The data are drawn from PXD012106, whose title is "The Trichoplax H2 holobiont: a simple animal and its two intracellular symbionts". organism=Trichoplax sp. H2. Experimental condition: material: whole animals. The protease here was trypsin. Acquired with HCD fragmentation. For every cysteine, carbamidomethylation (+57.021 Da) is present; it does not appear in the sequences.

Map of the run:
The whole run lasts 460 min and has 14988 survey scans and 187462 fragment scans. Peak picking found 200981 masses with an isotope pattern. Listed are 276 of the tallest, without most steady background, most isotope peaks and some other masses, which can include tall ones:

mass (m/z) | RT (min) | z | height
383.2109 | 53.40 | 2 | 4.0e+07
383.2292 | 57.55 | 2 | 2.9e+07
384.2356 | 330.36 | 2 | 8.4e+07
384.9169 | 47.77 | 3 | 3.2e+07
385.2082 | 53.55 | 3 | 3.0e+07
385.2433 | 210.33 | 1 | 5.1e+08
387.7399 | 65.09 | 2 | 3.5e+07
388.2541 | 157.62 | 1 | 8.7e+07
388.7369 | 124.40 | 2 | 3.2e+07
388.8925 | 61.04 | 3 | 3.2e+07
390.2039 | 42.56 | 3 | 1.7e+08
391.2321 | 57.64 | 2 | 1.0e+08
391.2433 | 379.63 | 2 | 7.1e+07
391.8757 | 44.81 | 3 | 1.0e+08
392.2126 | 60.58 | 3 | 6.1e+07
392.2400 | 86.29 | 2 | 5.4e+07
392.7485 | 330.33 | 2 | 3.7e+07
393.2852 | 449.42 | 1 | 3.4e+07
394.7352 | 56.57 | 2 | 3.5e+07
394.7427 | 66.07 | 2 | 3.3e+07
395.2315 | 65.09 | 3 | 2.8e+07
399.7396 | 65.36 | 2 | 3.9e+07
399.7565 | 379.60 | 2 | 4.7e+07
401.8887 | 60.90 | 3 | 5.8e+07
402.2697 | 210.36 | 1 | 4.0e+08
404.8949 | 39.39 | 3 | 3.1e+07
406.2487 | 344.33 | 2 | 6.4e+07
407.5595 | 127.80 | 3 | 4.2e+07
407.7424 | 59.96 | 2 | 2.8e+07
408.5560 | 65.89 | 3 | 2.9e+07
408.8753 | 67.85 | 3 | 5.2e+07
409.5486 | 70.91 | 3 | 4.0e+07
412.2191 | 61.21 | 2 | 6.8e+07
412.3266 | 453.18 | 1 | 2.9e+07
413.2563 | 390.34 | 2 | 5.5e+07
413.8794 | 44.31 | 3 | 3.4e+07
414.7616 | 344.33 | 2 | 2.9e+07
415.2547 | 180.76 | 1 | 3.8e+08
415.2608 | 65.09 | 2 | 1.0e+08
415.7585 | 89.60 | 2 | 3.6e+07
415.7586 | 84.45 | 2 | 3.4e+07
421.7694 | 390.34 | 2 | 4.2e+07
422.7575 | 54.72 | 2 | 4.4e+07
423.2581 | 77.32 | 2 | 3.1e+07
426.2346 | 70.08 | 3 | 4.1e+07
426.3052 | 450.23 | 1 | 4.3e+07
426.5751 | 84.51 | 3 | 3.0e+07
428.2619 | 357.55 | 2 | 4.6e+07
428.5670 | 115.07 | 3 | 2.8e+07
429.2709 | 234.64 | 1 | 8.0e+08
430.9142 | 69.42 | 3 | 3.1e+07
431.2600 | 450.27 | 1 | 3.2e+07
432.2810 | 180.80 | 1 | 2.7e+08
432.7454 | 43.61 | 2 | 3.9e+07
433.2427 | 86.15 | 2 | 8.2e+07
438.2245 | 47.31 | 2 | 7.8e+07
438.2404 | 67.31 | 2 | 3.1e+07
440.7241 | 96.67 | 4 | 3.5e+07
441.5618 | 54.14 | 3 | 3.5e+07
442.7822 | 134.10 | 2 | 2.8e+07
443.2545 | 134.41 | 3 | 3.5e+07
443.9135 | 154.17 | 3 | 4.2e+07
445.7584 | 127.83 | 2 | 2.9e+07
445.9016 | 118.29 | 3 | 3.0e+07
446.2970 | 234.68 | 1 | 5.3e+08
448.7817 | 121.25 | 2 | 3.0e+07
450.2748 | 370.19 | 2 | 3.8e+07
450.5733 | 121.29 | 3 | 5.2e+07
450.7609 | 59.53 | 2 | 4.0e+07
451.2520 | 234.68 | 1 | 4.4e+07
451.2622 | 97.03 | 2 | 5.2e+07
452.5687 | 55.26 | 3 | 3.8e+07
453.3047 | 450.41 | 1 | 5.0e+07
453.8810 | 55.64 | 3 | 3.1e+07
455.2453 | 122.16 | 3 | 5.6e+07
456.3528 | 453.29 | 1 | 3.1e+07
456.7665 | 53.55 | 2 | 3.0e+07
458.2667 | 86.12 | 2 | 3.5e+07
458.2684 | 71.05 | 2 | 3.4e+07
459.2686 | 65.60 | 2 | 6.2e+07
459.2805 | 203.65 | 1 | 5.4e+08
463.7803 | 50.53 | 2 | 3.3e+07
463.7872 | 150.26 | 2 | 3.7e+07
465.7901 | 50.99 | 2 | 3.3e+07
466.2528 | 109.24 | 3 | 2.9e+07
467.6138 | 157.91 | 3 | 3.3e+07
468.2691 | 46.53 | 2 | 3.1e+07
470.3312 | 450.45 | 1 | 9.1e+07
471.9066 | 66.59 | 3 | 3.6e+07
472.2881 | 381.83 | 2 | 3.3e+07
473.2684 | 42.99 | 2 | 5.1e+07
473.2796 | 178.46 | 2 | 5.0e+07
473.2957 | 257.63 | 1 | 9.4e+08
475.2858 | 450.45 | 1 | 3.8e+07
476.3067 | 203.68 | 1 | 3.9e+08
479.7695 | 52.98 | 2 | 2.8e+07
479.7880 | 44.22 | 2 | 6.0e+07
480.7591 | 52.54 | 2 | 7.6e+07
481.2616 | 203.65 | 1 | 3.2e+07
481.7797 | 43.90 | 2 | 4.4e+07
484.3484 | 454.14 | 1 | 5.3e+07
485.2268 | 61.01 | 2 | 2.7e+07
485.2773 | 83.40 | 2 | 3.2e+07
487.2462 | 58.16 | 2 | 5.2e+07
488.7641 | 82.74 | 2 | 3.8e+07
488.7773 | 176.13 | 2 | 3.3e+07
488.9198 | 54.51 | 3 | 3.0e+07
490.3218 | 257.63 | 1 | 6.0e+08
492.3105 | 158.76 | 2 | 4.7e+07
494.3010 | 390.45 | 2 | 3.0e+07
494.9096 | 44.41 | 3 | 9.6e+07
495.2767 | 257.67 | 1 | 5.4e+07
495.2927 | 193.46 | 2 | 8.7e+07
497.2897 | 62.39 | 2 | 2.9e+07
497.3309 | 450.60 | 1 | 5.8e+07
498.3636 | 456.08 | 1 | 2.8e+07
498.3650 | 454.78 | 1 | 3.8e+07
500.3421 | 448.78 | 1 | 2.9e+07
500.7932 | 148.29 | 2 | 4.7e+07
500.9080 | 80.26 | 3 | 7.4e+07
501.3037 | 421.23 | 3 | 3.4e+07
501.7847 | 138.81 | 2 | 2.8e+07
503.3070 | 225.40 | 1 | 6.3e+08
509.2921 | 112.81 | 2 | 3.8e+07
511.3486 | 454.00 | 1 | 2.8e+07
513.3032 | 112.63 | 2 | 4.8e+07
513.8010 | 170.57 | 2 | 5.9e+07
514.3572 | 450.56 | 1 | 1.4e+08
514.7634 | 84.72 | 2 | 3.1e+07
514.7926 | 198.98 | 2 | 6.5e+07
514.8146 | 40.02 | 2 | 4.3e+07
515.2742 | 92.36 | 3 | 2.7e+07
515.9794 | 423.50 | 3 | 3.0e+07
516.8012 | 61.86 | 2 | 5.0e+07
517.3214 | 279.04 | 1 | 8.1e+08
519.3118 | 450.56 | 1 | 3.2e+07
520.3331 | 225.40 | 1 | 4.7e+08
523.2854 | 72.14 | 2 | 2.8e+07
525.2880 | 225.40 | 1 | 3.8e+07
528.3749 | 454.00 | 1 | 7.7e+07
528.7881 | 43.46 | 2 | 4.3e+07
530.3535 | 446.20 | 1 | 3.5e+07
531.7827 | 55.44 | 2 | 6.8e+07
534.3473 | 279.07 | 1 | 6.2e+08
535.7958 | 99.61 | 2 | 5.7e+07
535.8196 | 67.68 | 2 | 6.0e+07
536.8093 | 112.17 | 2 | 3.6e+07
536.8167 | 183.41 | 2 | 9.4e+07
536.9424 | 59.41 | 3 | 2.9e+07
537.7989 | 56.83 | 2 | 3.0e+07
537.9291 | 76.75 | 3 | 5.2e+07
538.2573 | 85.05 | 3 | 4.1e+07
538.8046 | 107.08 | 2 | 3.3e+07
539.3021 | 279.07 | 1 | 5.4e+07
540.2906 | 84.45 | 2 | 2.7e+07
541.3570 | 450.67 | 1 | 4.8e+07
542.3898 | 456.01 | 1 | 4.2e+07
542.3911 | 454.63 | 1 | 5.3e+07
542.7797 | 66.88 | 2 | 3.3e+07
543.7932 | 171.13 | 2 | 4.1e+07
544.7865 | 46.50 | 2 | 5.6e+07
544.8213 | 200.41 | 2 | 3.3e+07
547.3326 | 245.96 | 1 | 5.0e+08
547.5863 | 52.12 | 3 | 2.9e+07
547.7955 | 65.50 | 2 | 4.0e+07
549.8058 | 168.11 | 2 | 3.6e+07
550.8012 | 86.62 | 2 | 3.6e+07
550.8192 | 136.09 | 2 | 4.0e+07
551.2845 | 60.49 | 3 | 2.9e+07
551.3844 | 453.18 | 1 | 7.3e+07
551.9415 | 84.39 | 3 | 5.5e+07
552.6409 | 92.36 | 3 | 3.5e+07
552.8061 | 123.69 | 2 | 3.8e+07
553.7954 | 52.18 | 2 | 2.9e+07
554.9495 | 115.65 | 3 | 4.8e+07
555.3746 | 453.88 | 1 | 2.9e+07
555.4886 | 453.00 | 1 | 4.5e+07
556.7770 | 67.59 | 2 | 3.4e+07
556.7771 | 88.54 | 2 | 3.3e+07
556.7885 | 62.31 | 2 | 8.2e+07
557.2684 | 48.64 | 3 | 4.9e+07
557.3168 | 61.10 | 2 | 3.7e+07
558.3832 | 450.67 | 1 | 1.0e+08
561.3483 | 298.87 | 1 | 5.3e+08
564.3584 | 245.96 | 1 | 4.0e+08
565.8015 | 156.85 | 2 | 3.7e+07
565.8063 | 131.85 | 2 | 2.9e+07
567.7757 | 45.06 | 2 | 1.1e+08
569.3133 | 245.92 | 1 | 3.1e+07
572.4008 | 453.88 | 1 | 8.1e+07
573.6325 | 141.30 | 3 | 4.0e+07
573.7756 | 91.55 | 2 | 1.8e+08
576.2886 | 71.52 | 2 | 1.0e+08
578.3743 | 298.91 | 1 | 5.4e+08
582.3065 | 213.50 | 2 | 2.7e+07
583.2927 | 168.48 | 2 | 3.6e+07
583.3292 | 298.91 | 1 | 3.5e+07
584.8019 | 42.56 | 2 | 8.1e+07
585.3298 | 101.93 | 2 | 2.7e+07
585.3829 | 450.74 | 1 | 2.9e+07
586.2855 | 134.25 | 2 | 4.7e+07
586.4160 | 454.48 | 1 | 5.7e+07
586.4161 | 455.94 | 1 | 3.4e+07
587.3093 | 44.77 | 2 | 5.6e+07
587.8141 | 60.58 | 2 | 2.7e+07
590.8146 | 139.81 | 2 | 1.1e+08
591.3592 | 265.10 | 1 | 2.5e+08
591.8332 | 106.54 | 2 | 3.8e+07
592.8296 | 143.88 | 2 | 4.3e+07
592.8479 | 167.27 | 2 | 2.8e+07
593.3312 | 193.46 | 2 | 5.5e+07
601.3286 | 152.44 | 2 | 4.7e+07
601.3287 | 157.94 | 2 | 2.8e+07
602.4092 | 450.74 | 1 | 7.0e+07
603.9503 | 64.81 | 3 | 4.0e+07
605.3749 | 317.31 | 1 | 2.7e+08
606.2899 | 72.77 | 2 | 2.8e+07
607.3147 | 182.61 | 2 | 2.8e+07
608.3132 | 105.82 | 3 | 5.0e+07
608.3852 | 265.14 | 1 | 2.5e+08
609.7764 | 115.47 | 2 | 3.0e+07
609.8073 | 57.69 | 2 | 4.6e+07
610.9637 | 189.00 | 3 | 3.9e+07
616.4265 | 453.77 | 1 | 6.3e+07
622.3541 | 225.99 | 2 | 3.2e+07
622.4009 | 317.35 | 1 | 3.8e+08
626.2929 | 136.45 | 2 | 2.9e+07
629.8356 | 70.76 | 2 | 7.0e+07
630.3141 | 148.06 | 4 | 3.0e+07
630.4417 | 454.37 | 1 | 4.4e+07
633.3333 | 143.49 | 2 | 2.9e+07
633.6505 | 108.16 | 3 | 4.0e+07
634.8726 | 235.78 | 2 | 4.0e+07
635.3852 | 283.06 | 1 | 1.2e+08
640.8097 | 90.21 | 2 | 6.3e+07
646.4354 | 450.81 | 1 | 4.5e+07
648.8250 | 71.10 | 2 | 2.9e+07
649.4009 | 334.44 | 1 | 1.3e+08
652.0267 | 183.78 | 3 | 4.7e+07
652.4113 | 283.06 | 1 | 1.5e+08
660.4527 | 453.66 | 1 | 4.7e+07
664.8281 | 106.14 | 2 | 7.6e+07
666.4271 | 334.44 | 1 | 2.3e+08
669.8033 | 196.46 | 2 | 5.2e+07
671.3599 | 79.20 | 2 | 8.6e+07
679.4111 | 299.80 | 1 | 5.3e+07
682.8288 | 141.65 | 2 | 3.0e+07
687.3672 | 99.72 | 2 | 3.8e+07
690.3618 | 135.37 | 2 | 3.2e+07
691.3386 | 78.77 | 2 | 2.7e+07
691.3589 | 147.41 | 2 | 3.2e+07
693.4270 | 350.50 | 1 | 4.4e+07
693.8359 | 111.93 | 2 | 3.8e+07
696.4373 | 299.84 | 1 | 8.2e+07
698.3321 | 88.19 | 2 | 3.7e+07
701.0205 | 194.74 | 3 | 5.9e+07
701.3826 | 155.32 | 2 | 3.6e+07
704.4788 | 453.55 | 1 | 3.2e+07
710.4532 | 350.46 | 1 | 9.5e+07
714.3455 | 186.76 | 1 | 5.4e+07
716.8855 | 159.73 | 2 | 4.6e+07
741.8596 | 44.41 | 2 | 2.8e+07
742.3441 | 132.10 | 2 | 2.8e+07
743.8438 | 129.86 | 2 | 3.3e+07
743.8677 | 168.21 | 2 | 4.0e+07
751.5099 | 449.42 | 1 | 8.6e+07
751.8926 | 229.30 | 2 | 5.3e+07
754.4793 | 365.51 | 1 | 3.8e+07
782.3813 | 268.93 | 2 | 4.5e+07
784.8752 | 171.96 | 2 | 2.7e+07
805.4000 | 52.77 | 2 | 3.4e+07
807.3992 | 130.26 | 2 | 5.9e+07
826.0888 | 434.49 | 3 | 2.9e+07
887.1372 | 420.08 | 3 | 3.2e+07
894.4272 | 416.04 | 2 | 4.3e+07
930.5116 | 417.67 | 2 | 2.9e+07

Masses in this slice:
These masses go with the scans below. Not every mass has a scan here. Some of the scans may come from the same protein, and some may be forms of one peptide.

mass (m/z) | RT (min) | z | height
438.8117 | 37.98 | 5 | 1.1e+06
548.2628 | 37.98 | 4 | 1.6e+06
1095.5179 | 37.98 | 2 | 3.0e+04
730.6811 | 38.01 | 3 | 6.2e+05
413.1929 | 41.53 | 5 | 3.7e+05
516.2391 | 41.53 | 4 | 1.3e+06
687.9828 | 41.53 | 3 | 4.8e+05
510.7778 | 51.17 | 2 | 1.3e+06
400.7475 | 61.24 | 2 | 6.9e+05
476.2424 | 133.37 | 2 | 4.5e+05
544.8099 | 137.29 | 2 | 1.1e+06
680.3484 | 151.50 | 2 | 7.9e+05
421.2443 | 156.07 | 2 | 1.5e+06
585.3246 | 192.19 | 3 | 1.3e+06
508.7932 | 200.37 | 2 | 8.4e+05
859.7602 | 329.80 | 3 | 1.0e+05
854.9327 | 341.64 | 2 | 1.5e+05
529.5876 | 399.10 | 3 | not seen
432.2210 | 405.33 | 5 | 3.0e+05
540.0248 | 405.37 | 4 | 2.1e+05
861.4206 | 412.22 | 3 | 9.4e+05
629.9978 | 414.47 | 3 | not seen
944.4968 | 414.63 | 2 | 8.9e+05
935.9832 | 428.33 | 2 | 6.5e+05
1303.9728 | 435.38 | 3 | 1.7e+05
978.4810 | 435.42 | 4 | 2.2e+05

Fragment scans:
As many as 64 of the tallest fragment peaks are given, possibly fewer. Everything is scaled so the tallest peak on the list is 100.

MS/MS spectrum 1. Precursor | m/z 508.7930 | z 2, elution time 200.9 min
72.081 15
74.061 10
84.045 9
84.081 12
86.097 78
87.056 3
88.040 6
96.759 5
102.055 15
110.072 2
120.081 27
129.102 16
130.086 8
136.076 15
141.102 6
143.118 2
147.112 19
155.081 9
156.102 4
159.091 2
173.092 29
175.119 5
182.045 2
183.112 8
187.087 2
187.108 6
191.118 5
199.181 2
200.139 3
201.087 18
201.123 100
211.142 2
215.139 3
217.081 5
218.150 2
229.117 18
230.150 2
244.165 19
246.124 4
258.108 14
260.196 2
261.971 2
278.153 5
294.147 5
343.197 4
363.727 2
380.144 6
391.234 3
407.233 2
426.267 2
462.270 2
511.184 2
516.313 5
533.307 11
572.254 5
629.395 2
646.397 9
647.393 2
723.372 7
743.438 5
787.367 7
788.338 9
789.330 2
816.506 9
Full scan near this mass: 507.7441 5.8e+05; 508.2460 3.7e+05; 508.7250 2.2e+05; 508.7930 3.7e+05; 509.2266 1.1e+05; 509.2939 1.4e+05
Assigned peaks:
* 147.11 = y1
* 244.17 = y2
* 391.23 = y3
* 462.27 = y4
* 533.31 = y5
* 646.40 = y6
* 201.09 = b2
* 258.11 = b3
* 129.10 = y1-H2O
* 130.09 = y1-NH3
* 173.09 = a2
* 84.05 = imm E-H2O
* 84.08 = imm K-NH3
* 86.10 = imm L/I
* 102.06 = imm E
* 120.08 = imm F
Candidate sequences:
* AEGLLAAFPK (confidence 99%)

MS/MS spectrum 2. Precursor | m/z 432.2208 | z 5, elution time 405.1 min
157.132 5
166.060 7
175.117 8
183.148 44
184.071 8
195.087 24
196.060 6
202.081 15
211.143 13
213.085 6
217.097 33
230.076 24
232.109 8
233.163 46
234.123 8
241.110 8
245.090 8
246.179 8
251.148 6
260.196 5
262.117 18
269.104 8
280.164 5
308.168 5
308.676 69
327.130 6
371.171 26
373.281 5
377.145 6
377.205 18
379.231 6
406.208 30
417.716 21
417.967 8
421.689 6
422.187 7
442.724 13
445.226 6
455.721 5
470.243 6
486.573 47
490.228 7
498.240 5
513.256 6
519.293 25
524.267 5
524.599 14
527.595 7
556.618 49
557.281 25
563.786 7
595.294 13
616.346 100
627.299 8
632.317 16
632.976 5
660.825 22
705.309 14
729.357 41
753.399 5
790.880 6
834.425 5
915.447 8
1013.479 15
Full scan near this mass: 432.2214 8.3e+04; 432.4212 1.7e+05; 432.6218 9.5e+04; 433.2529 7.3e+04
Assigned peaks:
* 246.18 = y2
* 406.21 = y3
* 519.29 = y4
* 616.35 = y5
* 308.68 = y5++
* 753.40 = y6
* 377.21 = y6++
* 442.72 = y7++
* 1013.48 = y8
* 563.79 = y9++
* 632.32 = y10++
* 660.83 = y11++
* 729.36 = y12++
* 486.57 = y12+++
* 524.27 = y13+++
* 834.43 = y14++
* 556.62 = y14+++
* 632.98 = y16+++
* 490.23 = b4
* 498.24 = y8-H2O++
* 233.16 = a2
* 183.15 = PI-CO internal
* 195.09 = HG internal
* 202.08 = ND-CO internal
* 211.14 = PI internal
* 213.09 = DP internal
* 230.08 = ND internal
* 234.12 = FN-CO internal
* 241.11 = MH-CO internal
* 251.15 = IH internal
* 262.12 = FN internal
* 269.10 = MH internal
* 308.17 = IHG internal
* 327.13 = NDP internal
* 371.17 = PLC internal
* 377.15 = FND internal
* 445.23 = IHGH internal
* 470.24 = PLCV internal
Candidate sequences:
* IFNDPIHGHIEMHPLCVK (confidence 99%)

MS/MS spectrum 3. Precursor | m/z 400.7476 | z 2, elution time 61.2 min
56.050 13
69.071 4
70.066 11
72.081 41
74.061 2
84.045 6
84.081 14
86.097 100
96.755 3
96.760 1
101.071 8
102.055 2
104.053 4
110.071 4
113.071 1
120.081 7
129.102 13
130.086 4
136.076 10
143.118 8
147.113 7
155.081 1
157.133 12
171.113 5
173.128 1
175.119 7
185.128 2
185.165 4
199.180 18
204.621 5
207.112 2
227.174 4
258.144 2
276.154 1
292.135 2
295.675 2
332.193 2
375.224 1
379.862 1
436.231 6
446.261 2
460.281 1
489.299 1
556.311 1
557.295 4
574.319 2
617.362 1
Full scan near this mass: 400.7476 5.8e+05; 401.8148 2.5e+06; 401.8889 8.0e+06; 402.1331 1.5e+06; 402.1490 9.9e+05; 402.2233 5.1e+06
Assigned peaks:
* 147.11 = y1
* 276.15 = y2
* 375.22 = y3
* 446.26 = y4
* 574.32 = y5
* 227.17 = b2
* 129.10 = y1-H2O
* 130.09 = y1-NH3
* 258.14 = y2-H2O
* 556.31 = y5-H2O
* 557.30 = y5-NH3
* 199.18 = a2
* 143.12 = AV-CO internal
* 171.11 = AV internal
* 72.08 = imm V
* 84.05 = imm E-H2O
* 84.08 = imm K-NH3
* 86.10 = imm L/I
* 101.07 = imm Q
* 102.06 = imm E
Candidate sequences:
* ILQAVEK (confidence 99%)

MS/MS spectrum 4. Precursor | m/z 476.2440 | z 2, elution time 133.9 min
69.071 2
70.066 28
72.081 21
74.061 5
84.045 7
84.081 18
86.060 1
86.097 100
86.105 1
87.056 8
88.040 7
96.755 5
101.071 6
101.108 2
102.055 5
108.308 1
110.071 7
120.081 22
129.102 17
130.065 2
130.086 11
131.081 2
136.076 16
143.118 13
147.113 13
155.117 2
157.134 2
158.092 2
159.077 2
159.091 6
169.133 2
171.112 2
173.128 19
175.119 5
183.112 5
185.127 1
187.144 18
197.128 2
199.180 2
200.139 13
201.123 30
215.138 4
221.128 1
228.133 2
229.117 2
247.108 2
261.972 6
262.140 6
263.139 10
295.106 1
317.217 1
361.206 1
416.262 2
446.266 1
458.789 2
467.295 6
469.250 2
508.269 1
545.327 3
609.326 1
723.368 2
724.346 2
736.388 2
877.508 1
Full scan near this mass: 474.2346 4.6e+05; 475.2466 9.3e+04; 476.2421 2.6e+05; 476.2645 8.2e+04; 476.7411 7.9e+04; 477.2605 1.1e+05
Assigned peaks:
* 147.11 = y1
* 262.14 = y2
* 361.21 = y3
* 508.27 = y4
* 609.33 = y5
* 723.37 = y6
* 229.12 = b2
* 129.10 = y1-H2O
* 130.09 = y1-NH3
* 88.04 = a1
* 201.12 = a2
* 200.14 = LN-CO internal
* 228.13 = LN internal
* 72.08 = imm V
* 74.06 = imm T
* 84.08 = imm K-NH3
* 86.10 = imm L/I
* 87.06 = imm N
* 101.11 = imm K
* 120.08 = imm F
Candidate sequences:
* DLNTFVDK (confidence 90%)

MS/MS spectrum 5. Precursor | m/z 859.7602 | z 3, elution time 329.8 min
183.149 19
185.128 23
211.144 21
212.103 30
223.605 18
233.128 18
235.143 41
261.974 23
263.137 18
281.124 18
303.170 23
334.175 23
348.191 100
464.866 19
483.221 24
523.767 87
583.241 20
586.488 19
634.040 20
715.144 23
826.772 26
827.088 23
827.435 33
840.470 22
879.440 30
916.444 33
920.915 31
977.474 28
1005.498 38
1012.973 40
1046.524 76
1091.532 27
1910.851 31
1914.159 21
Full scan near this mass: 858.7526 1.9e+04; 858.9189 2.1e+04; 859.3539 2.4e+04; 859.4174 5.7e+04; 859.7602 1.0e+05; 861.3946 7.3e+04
Assigned peaks: no assignments
Candidate sequences: unidentified

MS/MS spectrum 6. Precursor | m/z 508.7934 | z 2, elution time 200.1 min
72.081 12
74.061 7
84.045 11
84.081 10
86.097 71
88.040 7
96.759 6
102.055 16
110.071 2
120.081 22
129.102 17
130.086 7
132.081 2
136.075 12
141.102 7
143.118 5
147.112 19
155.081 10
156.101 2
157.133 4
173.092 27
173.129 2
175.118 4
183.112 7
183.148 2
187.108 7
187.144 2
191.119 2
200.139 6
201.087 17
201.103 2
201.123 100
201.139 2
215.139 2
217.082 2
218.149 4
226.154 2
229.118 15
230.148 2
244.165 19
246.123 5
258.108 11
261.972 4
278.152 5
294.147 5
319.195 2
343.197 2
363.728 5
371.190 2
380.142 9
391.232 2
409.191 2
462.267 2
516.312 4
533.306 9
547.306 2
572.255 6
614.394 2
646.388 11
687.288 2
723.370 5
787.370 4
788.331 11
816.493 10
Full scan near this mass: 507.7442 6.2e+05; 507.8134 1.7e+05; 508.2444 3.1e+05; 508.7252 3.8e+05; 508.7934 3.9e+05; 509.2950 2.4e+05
Same precursor as scan 1. Recurring here: scan 1's b2, b3, y1, y2, y3, y4, y5 and y6.
Assigned peaks:
* 147.11 = y1
* 244.17 = y2
* 391.23 = y3
* 462.27 = y4
* 533.31 = y5
* 646.39 = y6
* 816.49 = y8
* 201.09 = b2
* 258.11 = b3
* 371.19 = b4
* 129.10 = y1-H2O
* 130.09 = y1-NH3
* 226.15 = y2-H2O
* 173.09 = a2
* 343.20 = a4
* 84.05 = imm E-H2O
* 84.08 = imm K-NH3
* 86.10 = imm L/I
* 102.06 = imm E
* 120.08 = imm F
Candidate sequences:
* AEGLLAAFPK (confidence 99%)

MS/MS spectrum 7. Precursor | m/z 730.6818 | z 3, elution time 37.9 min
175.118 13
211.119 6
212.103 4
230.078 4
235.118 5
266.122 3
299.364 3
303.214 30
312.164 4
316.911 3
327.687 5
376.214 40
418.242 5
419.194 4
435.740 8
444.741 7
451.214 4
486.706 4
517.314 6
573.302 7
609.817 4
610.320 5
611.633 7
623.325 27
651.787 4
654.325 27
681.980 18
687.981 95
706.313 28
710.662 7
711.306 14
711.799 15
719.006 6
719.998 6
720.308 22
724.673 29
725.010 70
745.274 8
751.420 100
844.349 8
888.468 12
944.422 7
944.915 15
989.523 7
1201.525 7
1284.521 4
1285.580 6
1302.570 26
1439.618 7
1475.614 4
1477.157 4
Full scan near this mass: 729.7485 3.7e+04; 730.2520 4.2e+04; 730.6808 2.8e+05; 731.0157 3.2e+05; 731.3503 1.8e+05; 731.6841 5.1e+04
Assigned peaks:
* 303.21 = y2
* 418.24 = y3
* 517.31 = y4
* 327.69 = y5++
* 751.42 = y6
* 376.21 = y6++
* 888.47 = y7
* 444.74 = y7++
* 989.52 = y8
* 609.82 = y10++
* 654.33 = y16+++
* 230.08 = b2
* 745.27 = b6
* 844.35 = b7
* 486.71 = b8++
* 1201.53 = b10
* 1302.57 = b11
* 651.79 = b11++
* 1439.62 = b12
* 720.31 = b12++
* 944.42 = b16++
* 435.74 = y7-H2O++
* 1284.52 = b11-H2O
* 711.31 = b12-H2O++
* 711.80 = b12-NH3++
* 724.67 = parent-H2O+++
* 725.01 = parent-NH3+++
* 235.12 = HP internal
* 610.32 = y10++ isotope
* 944.92 = b16++ isotope
Candidate sequences:
* NDEDRDVQTQTHPHVDRK (confidence 99%)

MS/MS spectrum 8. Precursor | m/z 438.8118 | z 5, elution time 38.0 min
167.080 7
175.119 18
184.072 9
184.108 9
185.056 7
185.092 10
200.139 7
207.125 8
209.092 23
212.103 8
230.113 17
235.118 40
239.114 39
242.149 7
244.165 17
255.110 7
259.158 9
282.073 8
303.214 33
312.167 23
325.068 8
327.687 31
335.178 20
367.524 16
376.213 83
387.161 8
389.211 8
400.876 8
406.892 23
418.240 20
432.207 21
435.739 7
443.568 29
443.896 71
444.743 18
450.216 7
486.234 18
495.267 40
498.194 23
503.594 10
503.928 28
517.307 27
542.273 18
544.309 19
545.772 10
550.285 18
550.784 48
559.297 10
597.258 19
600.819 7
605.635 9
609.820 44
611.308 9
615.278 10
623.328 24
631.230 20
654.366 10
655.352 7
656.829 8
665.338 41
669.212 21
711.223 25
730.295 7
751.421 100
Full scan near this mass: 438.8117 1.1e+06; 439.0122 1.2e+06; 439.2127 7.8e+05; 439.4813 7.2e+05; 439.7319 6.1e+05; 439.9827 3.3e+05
Same neutral mass as scan 7, in a different charge state and at about the same time. The peaks in common include that scan's y2, y3, y4, y5++, y6, y6++, y7++ and y10++.
Assigned peaks:
* 303.21 = y2
* 418.24 = y3
* 517.31 = y4
* 259.16 = y4++
* 654.37 = y5
* 327.69 = y5++
* 751.42 = y6
* 376.21 = y6++
* 444.74 = y7++
* 495.27 = y8++
* 559.30 = y9++
* 609.82 = y10++
* 611.31 = y15+++
* 435.74 = y7-H2O++
* 550.29 = y9-H2O++
* 550.78 = y9-NH3++
* 600.82 = y10-H2O++
* 665.34 = y11-NH3++
* 207.13 = HP-CO internal
* 212.10 = QT-H2O internal
* 230.11 = QT internal
* 235.12 = HP internal
* 239.11 = TH internal
* 387.16 = DRD internal
Candidate sequences:
* NDEDRDVQTQTHPHVDRK (confidence 99%)

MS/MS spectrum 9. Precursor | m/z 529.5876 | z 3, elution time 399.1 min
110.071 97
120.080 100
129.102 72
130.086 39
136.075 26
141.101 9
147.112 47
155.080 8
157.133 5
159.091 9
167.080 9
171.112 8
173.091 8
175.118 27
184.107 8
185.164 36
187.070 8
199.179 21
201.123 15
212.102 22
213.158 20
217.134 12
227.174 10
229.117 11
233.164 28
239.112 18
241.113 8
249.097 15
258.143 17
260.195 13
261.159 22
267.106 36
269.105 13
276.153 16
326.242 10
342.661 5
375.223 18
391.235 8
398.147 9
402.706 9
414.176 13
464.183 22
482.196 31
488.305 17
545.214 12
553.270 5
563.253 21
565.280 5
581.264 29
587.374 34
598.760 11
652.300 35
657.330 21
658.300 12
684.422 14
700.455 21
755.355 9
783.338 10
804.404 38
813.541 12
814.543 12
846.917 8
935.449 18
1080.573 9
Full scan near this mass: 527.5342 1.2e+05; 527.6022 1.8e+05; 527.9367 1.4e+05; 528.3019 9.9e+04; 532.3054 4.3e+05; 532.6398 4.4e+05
Assigned peaks:
* 147.11 = y1
* 260.20 = y2
* 391.24 = y3
* 657.33 = y5
* 804.40 = y6
* 402.71 = y6++
* 935.45 = y7
* 553.27 = y9++
* 267.11 = b2
* 482.20 = b5
* 581.26 = b6
* 652.30 = b7
* 783.34 = b8
* 598.76 = b11++
* 129.10 = y1-H2O
* 130.09 = y1-NH3
* 249.10 = b2-H2O
* 464.18 = b5-H2O
* 563.25 = b6-H2O
* 239.11 = a2
* 171.11 = VA internal
* 241.11 = HM-CO internal
* 258.14 = SVA internal
* 269.11 = HM internal
* 398.15 = EHM internal
* 414.18 = FEH internal
* 545.21 = MFEH internal
* 110.07 = imm H
* 120.08 = imm F
Candidate sequences:
* HEAGSVAMFEHMIK (confidence 99%)

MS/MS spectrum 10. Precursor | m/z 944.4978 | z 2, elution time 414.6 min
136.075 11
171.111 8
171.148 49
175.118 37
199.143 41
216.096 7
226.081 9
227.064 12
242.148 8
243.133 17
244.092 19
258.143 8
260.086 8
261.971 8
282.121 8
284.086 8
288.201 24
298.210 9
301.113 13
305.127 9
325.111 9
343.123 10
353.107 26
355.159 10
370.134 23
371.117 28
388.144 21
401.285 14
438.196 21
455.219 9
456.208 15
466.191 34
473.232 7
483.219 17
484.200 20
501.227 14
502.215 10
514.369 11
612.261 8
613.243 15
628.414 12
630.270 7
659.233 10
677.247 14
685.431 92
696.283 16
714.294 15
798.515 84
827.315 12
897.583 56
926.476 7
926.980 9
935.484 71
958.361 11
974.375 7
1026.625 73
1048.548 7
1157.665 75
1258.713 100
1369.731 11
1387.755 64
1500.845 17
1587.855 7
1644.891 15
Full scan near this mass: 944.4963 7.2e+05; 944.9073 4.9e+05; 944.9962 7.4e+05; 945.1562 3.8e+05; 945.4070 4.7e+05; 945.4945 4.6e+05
Assigned peaks:
* 175.12 = y1
* 288.20 = y2
* 401.29 = y3
* 514.37 = y4
* 628.41 = y5
* 685.43 = y6
* 798.52 = y7
* 897.58 = y8
* 1026.63 = y9
* 1157.67 = y10
* 1258.71 = y11
* 1387.76 = y12
* 1500.85 = y13
* 1587.86 = y14
* 1644.89 = y15
* 244.09 = b2
* 301.11 = b3
* 388.14 = b4
* 501.23 = b5
* 630.27 = b6
* 226.08 = b2-H2O
* 227.06 = b2-NH3
* 284.09 = b3-NH3
* 370.13 = b4-H2O
* 371.12 = b4-NH3
* 483.22 = b5-H2O
* 484.20 = b5-NH3
* 612.26 = b6-H2O
* 613.24 = b6-NH3
* 714.29 = b7-NH3
* 974.38 = b9-NH3
* 216.10 = a2
* 473.23 = a5
* 935.48 = parent-H2O++
* 171.11 = LG internal
* 243.13 = LE internal
* 258.14 = GSL internal
* 260.09 = DGS internal
Candidate sequences:
* QDGSLETMEVLGNLILR (confidence 99%)

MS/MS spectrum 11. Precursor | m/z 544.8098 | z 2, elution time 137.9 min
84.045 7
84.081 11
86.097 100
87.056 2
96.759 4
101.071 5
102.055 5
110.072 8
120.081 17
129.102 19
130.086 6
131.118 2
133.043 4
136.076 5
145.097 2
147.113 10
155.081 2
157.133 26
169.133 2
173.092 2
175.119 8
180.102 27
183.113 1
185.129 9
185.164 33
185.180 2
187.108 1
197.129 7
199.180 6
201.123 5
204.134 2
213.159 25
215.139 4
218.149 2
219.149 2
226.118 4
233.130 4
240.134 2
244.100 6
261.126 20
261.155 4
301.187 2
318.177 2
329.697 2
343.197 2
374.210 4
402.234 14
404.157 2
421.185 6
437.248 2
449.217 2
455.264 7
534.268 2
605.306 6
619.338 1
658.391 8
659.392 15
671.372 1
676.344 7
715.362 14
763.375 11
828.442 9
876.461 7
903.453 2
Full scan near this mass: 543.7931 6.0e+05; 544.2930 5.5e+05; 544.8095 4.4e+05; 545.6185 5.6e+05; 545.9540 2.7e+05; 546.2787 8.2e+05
Assigned peaks:
* 147.11 = y1
* 261.16 = y2
* 421.19 = y3
* 534.27 = y4
* 605.31 = y5
* 676.34 = y6
* 763.38 = y7
* 876.46 = y8
* 213.16 = b2
* 129.10 = y1-H2O
* 130.09 = y1-NH3
* 404.16 = y3-NH3
* 185.16 = a2
* 157.13 = AI-CO internal
* 183.11 = LS-H2O internal
* 185.13 = AI internal
* 201.12 = LS internal
* 343.20 = LSAA internal
* 84.08 = imm K-NH3
* 86.10 = imm L/I
* 87.06 = imm N
* 133.04 = imm C(cam)
Candidate sequences:
* VLLSAAICNK (confidence 99%)

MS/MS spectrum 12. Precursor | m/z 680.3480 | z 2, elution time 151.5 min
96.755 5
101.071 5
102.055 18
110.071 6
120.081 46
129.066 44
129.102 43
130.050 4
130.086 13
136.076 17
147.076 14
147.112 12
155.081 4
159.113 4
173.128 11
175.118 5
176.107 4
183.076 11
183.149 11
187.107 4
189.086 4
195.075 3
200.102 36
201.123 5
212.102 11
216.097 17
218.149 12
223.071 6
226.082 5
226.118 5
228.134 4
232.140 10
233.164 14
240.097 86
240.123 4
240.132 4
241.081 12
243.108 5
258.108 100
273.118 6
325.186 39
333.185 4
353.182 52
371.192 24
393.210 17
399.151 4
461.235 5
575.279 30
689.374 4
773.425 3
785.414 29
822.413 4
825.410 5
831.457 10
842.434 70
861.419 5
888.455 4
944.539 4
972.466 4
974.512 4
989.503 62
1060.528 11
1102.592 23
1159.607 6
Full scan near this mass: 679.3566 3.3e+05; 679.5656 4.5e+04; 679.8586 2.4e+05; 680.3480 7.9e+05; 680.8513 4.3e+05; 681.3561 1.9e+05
Assigned peaks:
* 147.11 = y1
* 218.15 = y2
* 461.24 = y4
* 393.21 = y7++
* 842.43 = y8
* 989.50 = y9
* 1102.59 = y10
* 258.11 = b2
* 371.19 = b3
* 575.28 = b5
* 785.41 = b7
* 129.10 = y1-H2O
* 130.09 = y1-NH3
* 201.12 = y2-NH3
* 825.41 = y8-NH3
* 240.10 = b2-H2O
* 241.08 = b2-NH3
* 353.18 = b3-H2O
* 102.06 = a1
* 155.08 = GP internal
* 228.13 = IN internal
* 243.11 = NQ internal
* 325.19 = PIN internal
* 101.07 = imm Q
* 120.08 = imm F
Candidate sequences:
* EQIFGPINQDAK (confidence 99%)

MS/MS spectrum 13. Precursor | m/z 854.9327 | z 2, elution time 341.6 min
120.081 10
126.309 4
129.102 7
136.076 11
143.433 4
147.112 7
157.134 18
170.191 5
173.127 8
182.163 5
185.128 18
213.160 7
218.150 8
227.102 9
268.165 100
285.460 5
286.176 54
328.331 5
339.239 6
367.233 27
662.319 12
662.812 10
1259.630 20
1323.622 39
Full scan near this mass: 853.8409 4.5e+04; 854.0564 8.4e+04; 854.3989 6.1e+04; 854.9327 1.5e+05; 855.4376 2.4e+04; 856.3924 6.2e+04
Assigned peaks: no assignments
Candidate sequences: no peptide assigned

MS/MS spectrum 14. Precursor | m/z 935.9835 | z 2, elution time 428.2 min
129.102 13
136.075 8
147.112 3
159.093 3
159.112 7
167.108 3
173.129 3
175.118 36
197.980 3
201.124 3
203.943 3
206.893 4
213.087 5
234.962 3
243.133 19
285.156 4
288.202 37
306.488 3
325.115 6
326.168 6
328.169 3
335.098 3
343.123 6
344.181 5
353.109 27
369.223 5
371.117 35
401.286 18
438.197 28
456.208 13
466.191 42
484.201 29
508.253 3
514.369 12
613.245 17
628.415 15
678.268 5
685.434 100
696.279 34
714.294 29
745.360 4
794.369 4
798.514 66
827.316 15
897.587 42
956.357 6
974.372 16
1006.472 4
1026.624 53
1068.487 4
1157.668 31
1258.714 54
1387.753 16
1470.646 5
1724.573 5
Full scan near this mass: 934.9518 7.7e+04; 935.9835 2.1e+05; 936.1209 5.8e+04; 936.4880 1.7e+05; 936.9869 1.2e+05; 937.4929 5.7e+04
Compared with scan 10, the neutral mass is about 17.03 Da lighter. Recurring here: that scan's y5, y6, y7, y8, y9, y10, y11 and y12. Shifted by that mass: that scan's b4 to 371.12, b5 to 484.20, b6 to 613.25.
Assigned peaks:
* 175.12 = y1
* 288.20 = y2
* 401.29 = y3
* 514.37 = y4
* 628.42 = y5
* 685.43 = y6
* 798.51 = y7
* 897.59 = y8
* 1026.62 = y9
* 1157.67 = y10
* 1258.71 = y11
* 1387.75 = y12
* 371.12 = b4
* 484.20 = b5
* 613.25 = b6
* 714.29 = b7
* 974.37 = b9
* 353.11 = b4-H2O
* 466.19 = b5-H2O
* 696.28 = b7-H2O
* 827.32 = b8-H2O
* 956.36 = b9-H2O
* 343.12 = a4
* 456.21 = a5
* 173.13 = SL-CO internal
* 201.12 = SL internal
* 243.13 = LE internal
* 285.16 = LGN internal
* 326.17 = LET-H2O internal
* 344.18 = LET internal
Candidate sequences:
* [-17.0265]-QDGSLETMEVLGNLILR (confidence 99%)

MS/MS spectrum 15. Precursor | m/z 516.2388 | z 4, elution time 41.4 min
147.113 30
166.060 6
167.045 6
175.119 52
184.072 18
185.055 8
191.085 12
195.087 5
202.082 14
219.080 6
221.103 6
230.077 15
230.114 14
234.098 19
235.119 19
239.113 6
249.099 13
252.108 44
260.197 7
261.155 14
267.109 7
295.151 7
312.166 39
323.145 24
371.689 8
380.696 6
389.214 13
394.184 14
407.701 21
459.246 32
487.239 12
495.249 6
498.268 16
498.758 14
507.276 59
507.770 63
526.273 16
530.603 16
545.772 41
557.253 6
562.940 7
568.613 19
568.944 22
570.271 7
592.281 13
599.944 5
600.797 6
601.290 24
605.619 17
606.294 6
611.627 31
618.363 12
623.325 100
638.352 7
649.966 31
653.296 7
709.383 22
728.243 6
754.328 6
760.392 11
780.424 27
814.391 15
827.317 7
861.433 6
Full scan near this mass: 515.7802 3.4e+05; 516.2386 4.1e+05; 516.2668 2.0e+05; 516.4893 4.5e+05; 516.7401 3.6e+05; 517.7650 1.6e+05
Relative to scan 8, this peptide measures about 128.10 Da lighter. Moved by the same mass, divided by the ion's charge: scan 8's y2 to 175.12 (y1 here), y4 to 389.21 (y3 here), y5 to 526.27 (y4 here), y6 to 623.33 (y5 here), y6++ to 312.17 (y5++ here).
Assigned peaks:
* 175.12 = y1
* 389.21 = y3
* 526.27 = y4
* 623.33 = y5
* 312.17 = y5++
* 380.70 = y6++
* 861.43 = y7
* 495.25 = y8++
* 545.77 = y9++
* 568.61 = y14+++
* 611.63 = y15+++
* 649.97 = y16+++
* 230.08 = b2
* 606.29 = y5-NH3
* 371.69 = y6-H2O++
* 600.80 = y10-H2O++
* 601.29 = y10-NH3++
* 728.24 = b6-NH3
* 827.32 = b7-NH3
* 202.08 = a2
* 568.94 = y14+++ isotope
Candidate sequences:
* NDEDRDVQTQTHPHVDR (confidence 99%)

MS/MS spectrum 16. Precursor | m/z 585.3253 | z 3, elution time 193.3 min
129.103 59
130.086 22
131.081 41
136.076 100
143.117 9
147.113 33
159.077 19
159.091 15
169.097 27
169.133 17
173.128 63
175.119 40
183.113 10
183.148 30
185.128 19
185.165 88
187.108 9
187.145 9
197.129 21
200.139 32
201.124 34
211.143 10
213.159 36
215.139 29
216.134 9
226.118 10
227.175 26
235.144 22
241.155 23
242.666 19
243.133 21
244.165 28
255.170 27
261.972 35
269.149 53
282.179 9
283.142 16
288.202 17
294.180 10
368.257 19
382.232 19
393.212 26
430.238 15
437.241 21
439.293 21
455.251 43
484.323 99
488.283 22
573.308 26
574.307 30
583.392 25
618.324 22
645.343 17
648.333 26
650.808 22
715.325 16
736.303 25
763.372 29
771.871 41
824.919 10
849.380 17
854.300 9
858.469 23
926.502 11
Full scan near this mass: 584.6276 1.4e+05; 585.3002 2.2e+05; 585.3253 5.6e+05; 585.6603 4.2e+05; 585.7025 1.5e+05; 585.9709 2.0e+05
Assigned peaks:
* 175.12 = y1
* 288.20 = y2
* 484.32 = y4
* 242.67 = y4++
* 583.39 = y5
* 926.50 = y8
* 159.08 = b2
* 618.32 = b6
* 131.08 = a2
Candidate sequences:
* SASKPFPLNNDVPVLR (confidence 90%)

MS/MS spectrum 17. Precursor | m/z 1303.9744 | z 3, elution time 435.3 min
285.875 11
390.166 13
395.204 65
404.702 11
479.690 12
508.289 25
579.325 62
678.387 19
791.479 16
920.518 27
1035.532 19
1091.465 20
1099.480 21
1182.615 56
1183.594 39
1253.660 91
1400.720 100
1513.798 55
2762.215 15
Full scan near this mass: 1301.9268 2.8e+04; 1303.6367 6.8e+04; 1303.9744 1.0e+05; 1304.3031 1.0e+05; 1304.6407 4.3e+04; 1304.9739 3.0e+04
Assigned peaks:
* 395.20 = y3
* 508.29 = y4
* 579.33 = y5
* 678.39 = y6
* 791.48 = y7
* 920.52 = y8
* 1035.53 = y9
* 1182.62 = y10
* 1253.66 = y11
* 1400.72 = y12
* 1513.80 = y13
* 390.17 = PEY internal
Candidate sequences:
* VVPEYCGSLDEKDVLDNAYEVIFAFDEIVALGYR isolated at M+1 (confidence 85%)

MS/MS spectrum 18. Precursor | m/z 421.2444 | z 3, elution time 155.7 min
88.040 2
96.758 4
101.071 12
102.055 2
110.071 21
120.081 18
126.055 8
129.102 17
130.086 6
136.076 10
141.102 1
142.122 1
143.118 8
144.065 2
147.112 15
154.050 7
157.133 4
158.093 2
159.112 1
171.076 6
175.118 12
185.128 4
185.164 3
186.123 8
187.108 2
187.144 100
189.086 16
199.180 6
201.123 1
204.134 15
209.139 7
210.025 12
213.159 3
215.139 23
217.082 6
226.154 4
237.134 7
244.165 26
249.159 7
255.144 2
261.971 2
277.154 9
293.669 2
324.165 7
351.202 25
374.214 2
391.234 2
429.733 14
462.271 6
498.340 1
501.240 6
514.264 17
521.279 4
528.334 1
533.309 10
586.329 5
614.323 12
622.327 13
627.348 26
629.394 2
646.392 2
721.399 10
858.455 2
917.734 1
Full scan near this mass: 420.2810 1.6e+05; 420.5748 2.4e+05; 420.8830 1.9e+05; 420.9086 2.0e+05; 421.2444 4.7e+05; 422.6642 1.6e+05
Assigned peaks:
* 147.11 = y1
* 244.17 = y2
* 391.23 = y3
* 462.27 = y4
* 533.31 = y5
* 646.39 = y6
* 158.09 = b3++
* 501.24 = b5
* 614.32 = b6
* 129.10 = y1-H2O
* 130.09 = y1-NH3
* 226.15 = y2-H2O
* 374.21 = y3-NH3
* 586.33 = a6
* 102.06 = imm E
* 120.08 = imm F
Candidate sequences:
* SRAEGLLAAFPK isolated at M+2 (confidence 99%)

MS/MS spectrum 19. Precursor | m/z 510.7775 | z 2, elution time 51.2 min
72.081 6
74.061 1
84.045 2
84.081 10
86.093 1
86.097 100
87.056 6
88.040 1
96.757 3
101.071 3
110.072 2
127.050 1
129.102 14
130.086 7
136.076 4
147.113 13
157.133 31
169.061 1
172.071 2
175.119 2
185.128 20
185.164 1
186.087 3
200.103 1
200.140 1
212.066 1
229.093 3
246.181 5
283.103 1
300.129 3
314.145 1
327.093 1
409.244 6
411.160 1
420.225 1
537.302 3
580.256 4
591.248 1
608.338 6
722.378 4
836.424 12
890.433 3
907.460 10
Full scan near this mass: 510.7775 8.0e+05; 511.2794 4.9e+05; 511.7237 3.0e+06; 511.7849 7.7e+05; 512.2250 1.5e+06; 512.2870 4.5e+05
Assigned peaks:
* 147.11 = y1
* 246.18 = y2
* 409.24 = y3
* 537.30 = y4
* 608.34 = y5
* 722.38 = y6
* 836.42 = y7
* 907.46 = y8
* 185.13 = b2
* 129.10 = y1-H2O
* 130.09 = y1-NH3
* 890.43 = y8-NH3
* 157.13 = a2
* 186.09 = AN internal
* 200.10 = AQ internal
* 229.09 = NN internal
* 300.13 = ANN internal
* 314.15 = NAQ internal
* 72.08 = imm V
* 84.05 = imm Q-NH3
* 84.08 = imm K-NH3
* 86.10 = imm L/I
* 87.06 = imm N
* 101.07 = imm Q
* 136.08 = imm Y
Candidate sequences:
* IANNAQYVK (confidence 99%)

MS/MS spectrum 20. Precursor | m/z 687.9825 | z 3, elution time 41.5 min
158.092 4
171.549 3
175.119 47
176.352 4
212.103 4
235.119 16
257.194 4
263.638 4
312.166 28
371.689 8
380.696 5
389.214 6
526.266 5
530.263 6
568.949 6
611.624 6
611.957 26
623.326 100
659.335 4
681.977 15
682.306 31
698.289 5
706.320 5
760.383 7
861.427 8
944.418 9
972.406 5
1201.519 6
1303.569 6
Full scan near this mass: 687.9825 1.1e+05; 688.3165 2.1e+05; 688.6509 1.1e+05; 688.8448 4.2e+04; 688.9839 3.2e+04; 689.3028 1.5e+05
The same neutral mass as scan 15, in a different charge state and at about the same time. Recurring here: that scan's y1, y3, y4, y5, y5++, y6++, y7 and y15+++.
Assigned peaks:
* 175.12 = y1
* 389.21 = y3
* 526.27 = y4
* 263.64 = y4++
* 623.33 = y5
* 312.17 = y5++
* 760.38 = y6
* 380.70 = y6++
* 861.43 = y7
* 659.34 = y11++
* 611.62 = y15+++
* 972.41 = b8
* 1201.52 = b10
* 944.42 = b16++
* 158.09 = y1-NH3
* 371.69 = y6-H2O++
* 681.98 = parent-H2O+++
* 682.31 = parent-NH3+++
* 235.12 = HP internal
Candidate sequences:
* NDEDRDVQTQTHPHVDR (confidence 99%)

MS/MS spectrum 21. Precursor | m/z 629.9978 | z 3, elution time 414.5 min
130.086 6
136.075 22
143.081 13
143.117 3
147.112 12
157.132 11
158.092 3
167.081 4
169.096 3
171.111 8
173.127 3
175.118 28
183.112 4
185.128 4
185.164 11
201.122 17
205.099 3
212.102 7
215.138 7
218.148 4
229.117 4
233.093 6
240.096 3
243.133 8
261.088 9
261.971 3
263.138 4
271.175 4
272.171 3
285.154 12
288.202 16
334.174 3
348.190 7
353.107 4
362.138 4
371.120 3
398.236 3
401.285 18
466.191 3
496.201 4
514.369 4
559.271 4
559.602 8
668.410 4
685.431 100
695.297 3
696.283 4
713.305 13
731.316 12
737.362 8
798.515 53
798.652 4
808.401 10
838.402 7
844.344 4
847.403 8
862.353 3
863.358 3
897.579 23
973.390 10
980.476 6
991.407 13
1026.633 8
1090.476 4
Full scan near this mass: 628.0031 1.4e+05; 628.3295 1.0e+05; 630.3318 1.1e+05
The same neutral mass as scan 10, at another charge and at about the same time. The peaks in common include scan 10's y1, y2, y3, y4, y6, y7, y8 and y9.
Assigned peaks:
* 175.12 = y1
* 288.20 = y2
* 401.29 = y3
* 514.37 = y4
* 685.43 = y6
* 798.52 = y7
* 897.58 = y8
* 1026.63 = y9
* 731.32 = b7
* 862.35 = b8
* 991.41 = b9
* 1090.48 = b10
* 158.09 = y1-NH3
* 271.18 = y2-NH3
* 668.41 = y6-NH3
* 371.12 = b4-NH3
* 713.31 = b7-H2O
* 844.34 = b8-H2O
* 973.39 = b9-H2O
* 143.12 = LG-CO internal
* 171.11 = LG internal
* 173.13 = SL-CO internal
* 183.11 = SL-H2O internal
* 201.12 = SL internal
* 205.10 = TM-CO internal
* 215.14 = LE-CO internal
* 229.12 = EV internal
* 233.09 = TM internal
* 243.13 = LE internal
* 261.09 = ME internal
* 285.15 = LGN internal
* 362.14 = ETM internal
* 398.24 = LGNL internal
Candidate sequences:
* QDGSLETMEVLGNLILR (confidence 99%)

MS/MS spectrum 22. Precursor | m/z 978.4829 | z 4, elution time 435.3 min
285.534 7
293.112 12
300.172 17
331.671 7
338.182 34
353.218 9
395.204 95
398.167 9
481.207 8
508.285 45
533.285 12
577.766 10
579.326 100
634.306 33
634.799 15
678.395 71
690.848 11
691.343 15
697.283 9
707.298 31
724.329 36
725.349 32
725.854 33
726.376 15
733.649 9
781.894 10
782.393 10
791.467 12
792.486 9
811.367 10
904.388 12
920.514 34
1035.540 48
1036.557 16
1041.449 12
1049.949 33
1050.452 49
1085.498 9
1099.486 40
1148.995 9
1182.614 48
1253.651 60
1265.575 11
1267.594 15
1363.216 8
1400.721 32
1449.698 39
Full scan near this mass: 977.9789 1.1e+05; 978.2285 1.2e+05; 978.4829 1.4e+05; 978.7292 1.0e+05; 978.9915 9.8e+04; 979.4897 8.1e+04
Assigned peaks:
* 338.18 = y2
* 395.20 = y3
* 508.29 = y4
* 579.33 = y5
* 678.40 = y6
* 791.47 = y7
* 920.51 = y8
* 1035.54 = y9
* 1182.61 = y10
* 1253.65 = y11
* 1400.72 = y12
* 293.11 = EY internal
* 481.21 = FAFD internal
Candidate sequences:
* VVPEYCGSLDEKDVLDNAYEVIFAFDEIVALGYR isolated at M+2 (confidence 85%)

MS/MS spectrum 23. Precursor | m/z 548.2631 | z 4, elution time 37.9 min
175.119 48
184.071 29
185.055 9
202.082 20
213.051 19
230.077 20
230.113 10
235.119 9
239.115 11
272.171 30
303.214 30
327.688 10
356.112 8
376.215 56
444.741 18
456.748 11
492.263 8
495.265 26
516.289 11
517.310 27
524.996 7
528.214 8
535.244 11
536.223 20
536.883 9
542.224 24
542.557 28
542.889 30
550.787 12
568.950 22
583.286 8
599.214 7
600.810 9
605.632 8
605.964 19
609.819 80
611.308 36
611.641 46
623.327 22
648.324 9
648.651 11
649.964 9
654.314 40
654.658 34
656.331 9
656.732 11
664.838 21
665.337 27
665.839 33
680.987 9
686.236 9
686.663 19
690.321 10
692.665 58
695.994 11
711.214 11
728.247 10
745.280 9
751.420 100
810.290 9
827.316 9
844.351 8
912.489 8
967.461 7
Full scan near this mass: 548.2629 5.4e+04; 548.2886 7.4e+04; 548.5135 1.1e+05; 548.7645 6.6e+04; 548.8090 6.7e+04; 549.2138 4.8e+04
Same neutral mass as scan 7, in a different charge state and at about the same time. The peaks in common include that scan's b7, y2, y4, y5++, y6, y6++, y7++ and y10++.
Assigned peaks:
* 303.21 = y2
* 517.31 = y4
* 327.69 = y5++
* 751.42 = y6
* 376.22 = y6++
* 444.74 = y7++
* 495.27 = y8++
* 609.82 = y10++
* 611.31 = y15+++
* 692.67 = y17+++
* 230.08 = b2
* 745.28 = b6
* 844.35 = b7
* 550.79 = y9-NH3++
* 600.81 = y10-H2O++
* 664.84 = y11-H2O++
* 665.34 = y11-NH3++
* 213.05 = b2-NH3
* 728.25 = b6-NH3
* 827.32 = b7-NH3
* 202.08 = a2
* 230.11 = QT internal
* 235.12 = HP internal
* 239.12 = TH internal
* 611.64 = y15+++ isotope
* 665.84 = y11-NH3++ isotope
Candidate sequences:
* NDEDRDVQTQTHPHVDRK (confidence 99%)

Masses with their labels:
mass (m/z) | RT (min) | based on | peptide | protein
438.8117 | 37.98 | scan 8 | NDEDRDVQTQTHPHVDRK | Coatomer subunit delta (B3SCF9)
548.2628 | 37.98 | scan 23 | NDEDRDVQTQTHPHVDRK | Coatomer subunit delta (B3SCF9)
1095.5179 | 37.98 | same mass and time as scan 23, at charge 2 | NDEDRDVQTQTHPHVDRK | Coatomer subunit delta (B3SCF9)
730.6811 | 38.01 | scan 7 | NDEDRDVQTQTHPHVDRK | Coatomer subunit delta (B3SCF9)
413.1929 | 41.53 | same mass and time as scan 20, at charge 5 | NDEDRDVQTQTHPHVDR | Coatomer subunit delta (B3SCF9)
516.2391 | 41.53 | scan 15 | NDEDRDVQTQTHPHVDR | Coatomer subunit delta (B3SCF9)
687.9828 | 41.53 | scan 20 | NDEDRDVQTQTHPHVDR | Coatomer subunit delta (B3SCF9)
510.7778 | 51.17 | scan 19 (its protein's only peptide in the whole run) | IANNAQYVK | Carbonic anhydrase (B3RWG7) (rests on one peptide)
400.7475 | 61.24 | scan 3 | ILQAVEK | HD/PDEase domain-containing protein (B3RJE5)
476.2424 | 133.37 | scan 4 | DLNTFVDK | Coatomer subunit delta (B3SCF9)
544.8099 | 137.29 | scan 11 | VLLSAAICNK | Coatomer subunit delta (B3SCF9)
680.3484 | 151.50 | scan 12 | EQIFGPINQDAK | HD/PDEase domain-containing protein (B3RJE5)
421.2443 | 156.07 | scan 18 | SRAEGLLAAFPK isolated at M+2 | Coatomer subunit delta (B3SCF9)
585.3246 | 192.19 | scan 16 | SASKPFPLNNDVPVLR | Coatomer subunit delta (B3SCF9)
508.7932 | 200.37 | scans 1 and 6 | AEGLLAAFPK | Coatomer subunit delta (B3SCF9)
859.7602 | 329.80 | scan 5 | not assigned | -
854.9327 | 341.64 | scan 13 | not assigned | -
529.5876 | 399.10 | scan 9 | HEAGSVAMFEHMIK | HD/PDEase domain-containing protein (B3RJE5)
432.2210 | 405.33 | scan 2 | IFNDPIHGHIEMHPLCVK | HD/PDEase domain-containing protein (B3RJE5)
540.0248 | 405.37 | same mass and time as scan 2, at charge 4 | IFNDPIHGHIEMHPLCVK | HD/PDEase domain-containing protein (B3RJE5)
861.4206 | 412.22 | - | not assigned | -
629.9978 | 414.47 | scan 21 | QDGSLETMEVLGNLILR | Coatomer subunit delta (B3SCF9)
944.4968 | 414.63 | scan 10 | QDGSLETMEVLGNLILR | Coatomer subunit delta (B3SCF9)
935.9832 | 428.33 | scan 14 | [-17.0265]-QDGSLETMEVLGNLILR | Coatomer subunit delta (B3SCF9)
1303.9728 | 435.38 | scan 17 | VVPEYCGSLDEKDVLDNAYEVIFAFDEIVALGYR isolated at M+1 | Coatomer subunit delta (B3SCF9)
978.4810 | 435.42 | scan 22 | VVPEYCGSLDEKDVLDNAYEVIFAFDEIVALGYR isolated at M+2 | Coatomer subunit delta (B3SCF9)

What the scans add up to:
- Scans 1, 4, 6, 7, 8, 10, 11, 14, 15, 16, 17, 18, 20, 21, 22 and 23: 9 peptides of Coatomer subunit delta (TRIADDRAFT_61957, B3SCF9, Trichoplax adhaerens). These scans cover residues 2-11, 27-38, 89-122, 242-249, 327-343, 358-375 and 387-402 of its 553 residues.
- Scans 2, 3, 9 and 12: 4 peptides of HD/PDEase domain-containing protein (TRIADDRAFT_18236, B3RJE5, Trichoplax adhaerens). These scans cover residues 1-18, 120-133, 156-167 and 330-336 of its 471 residues.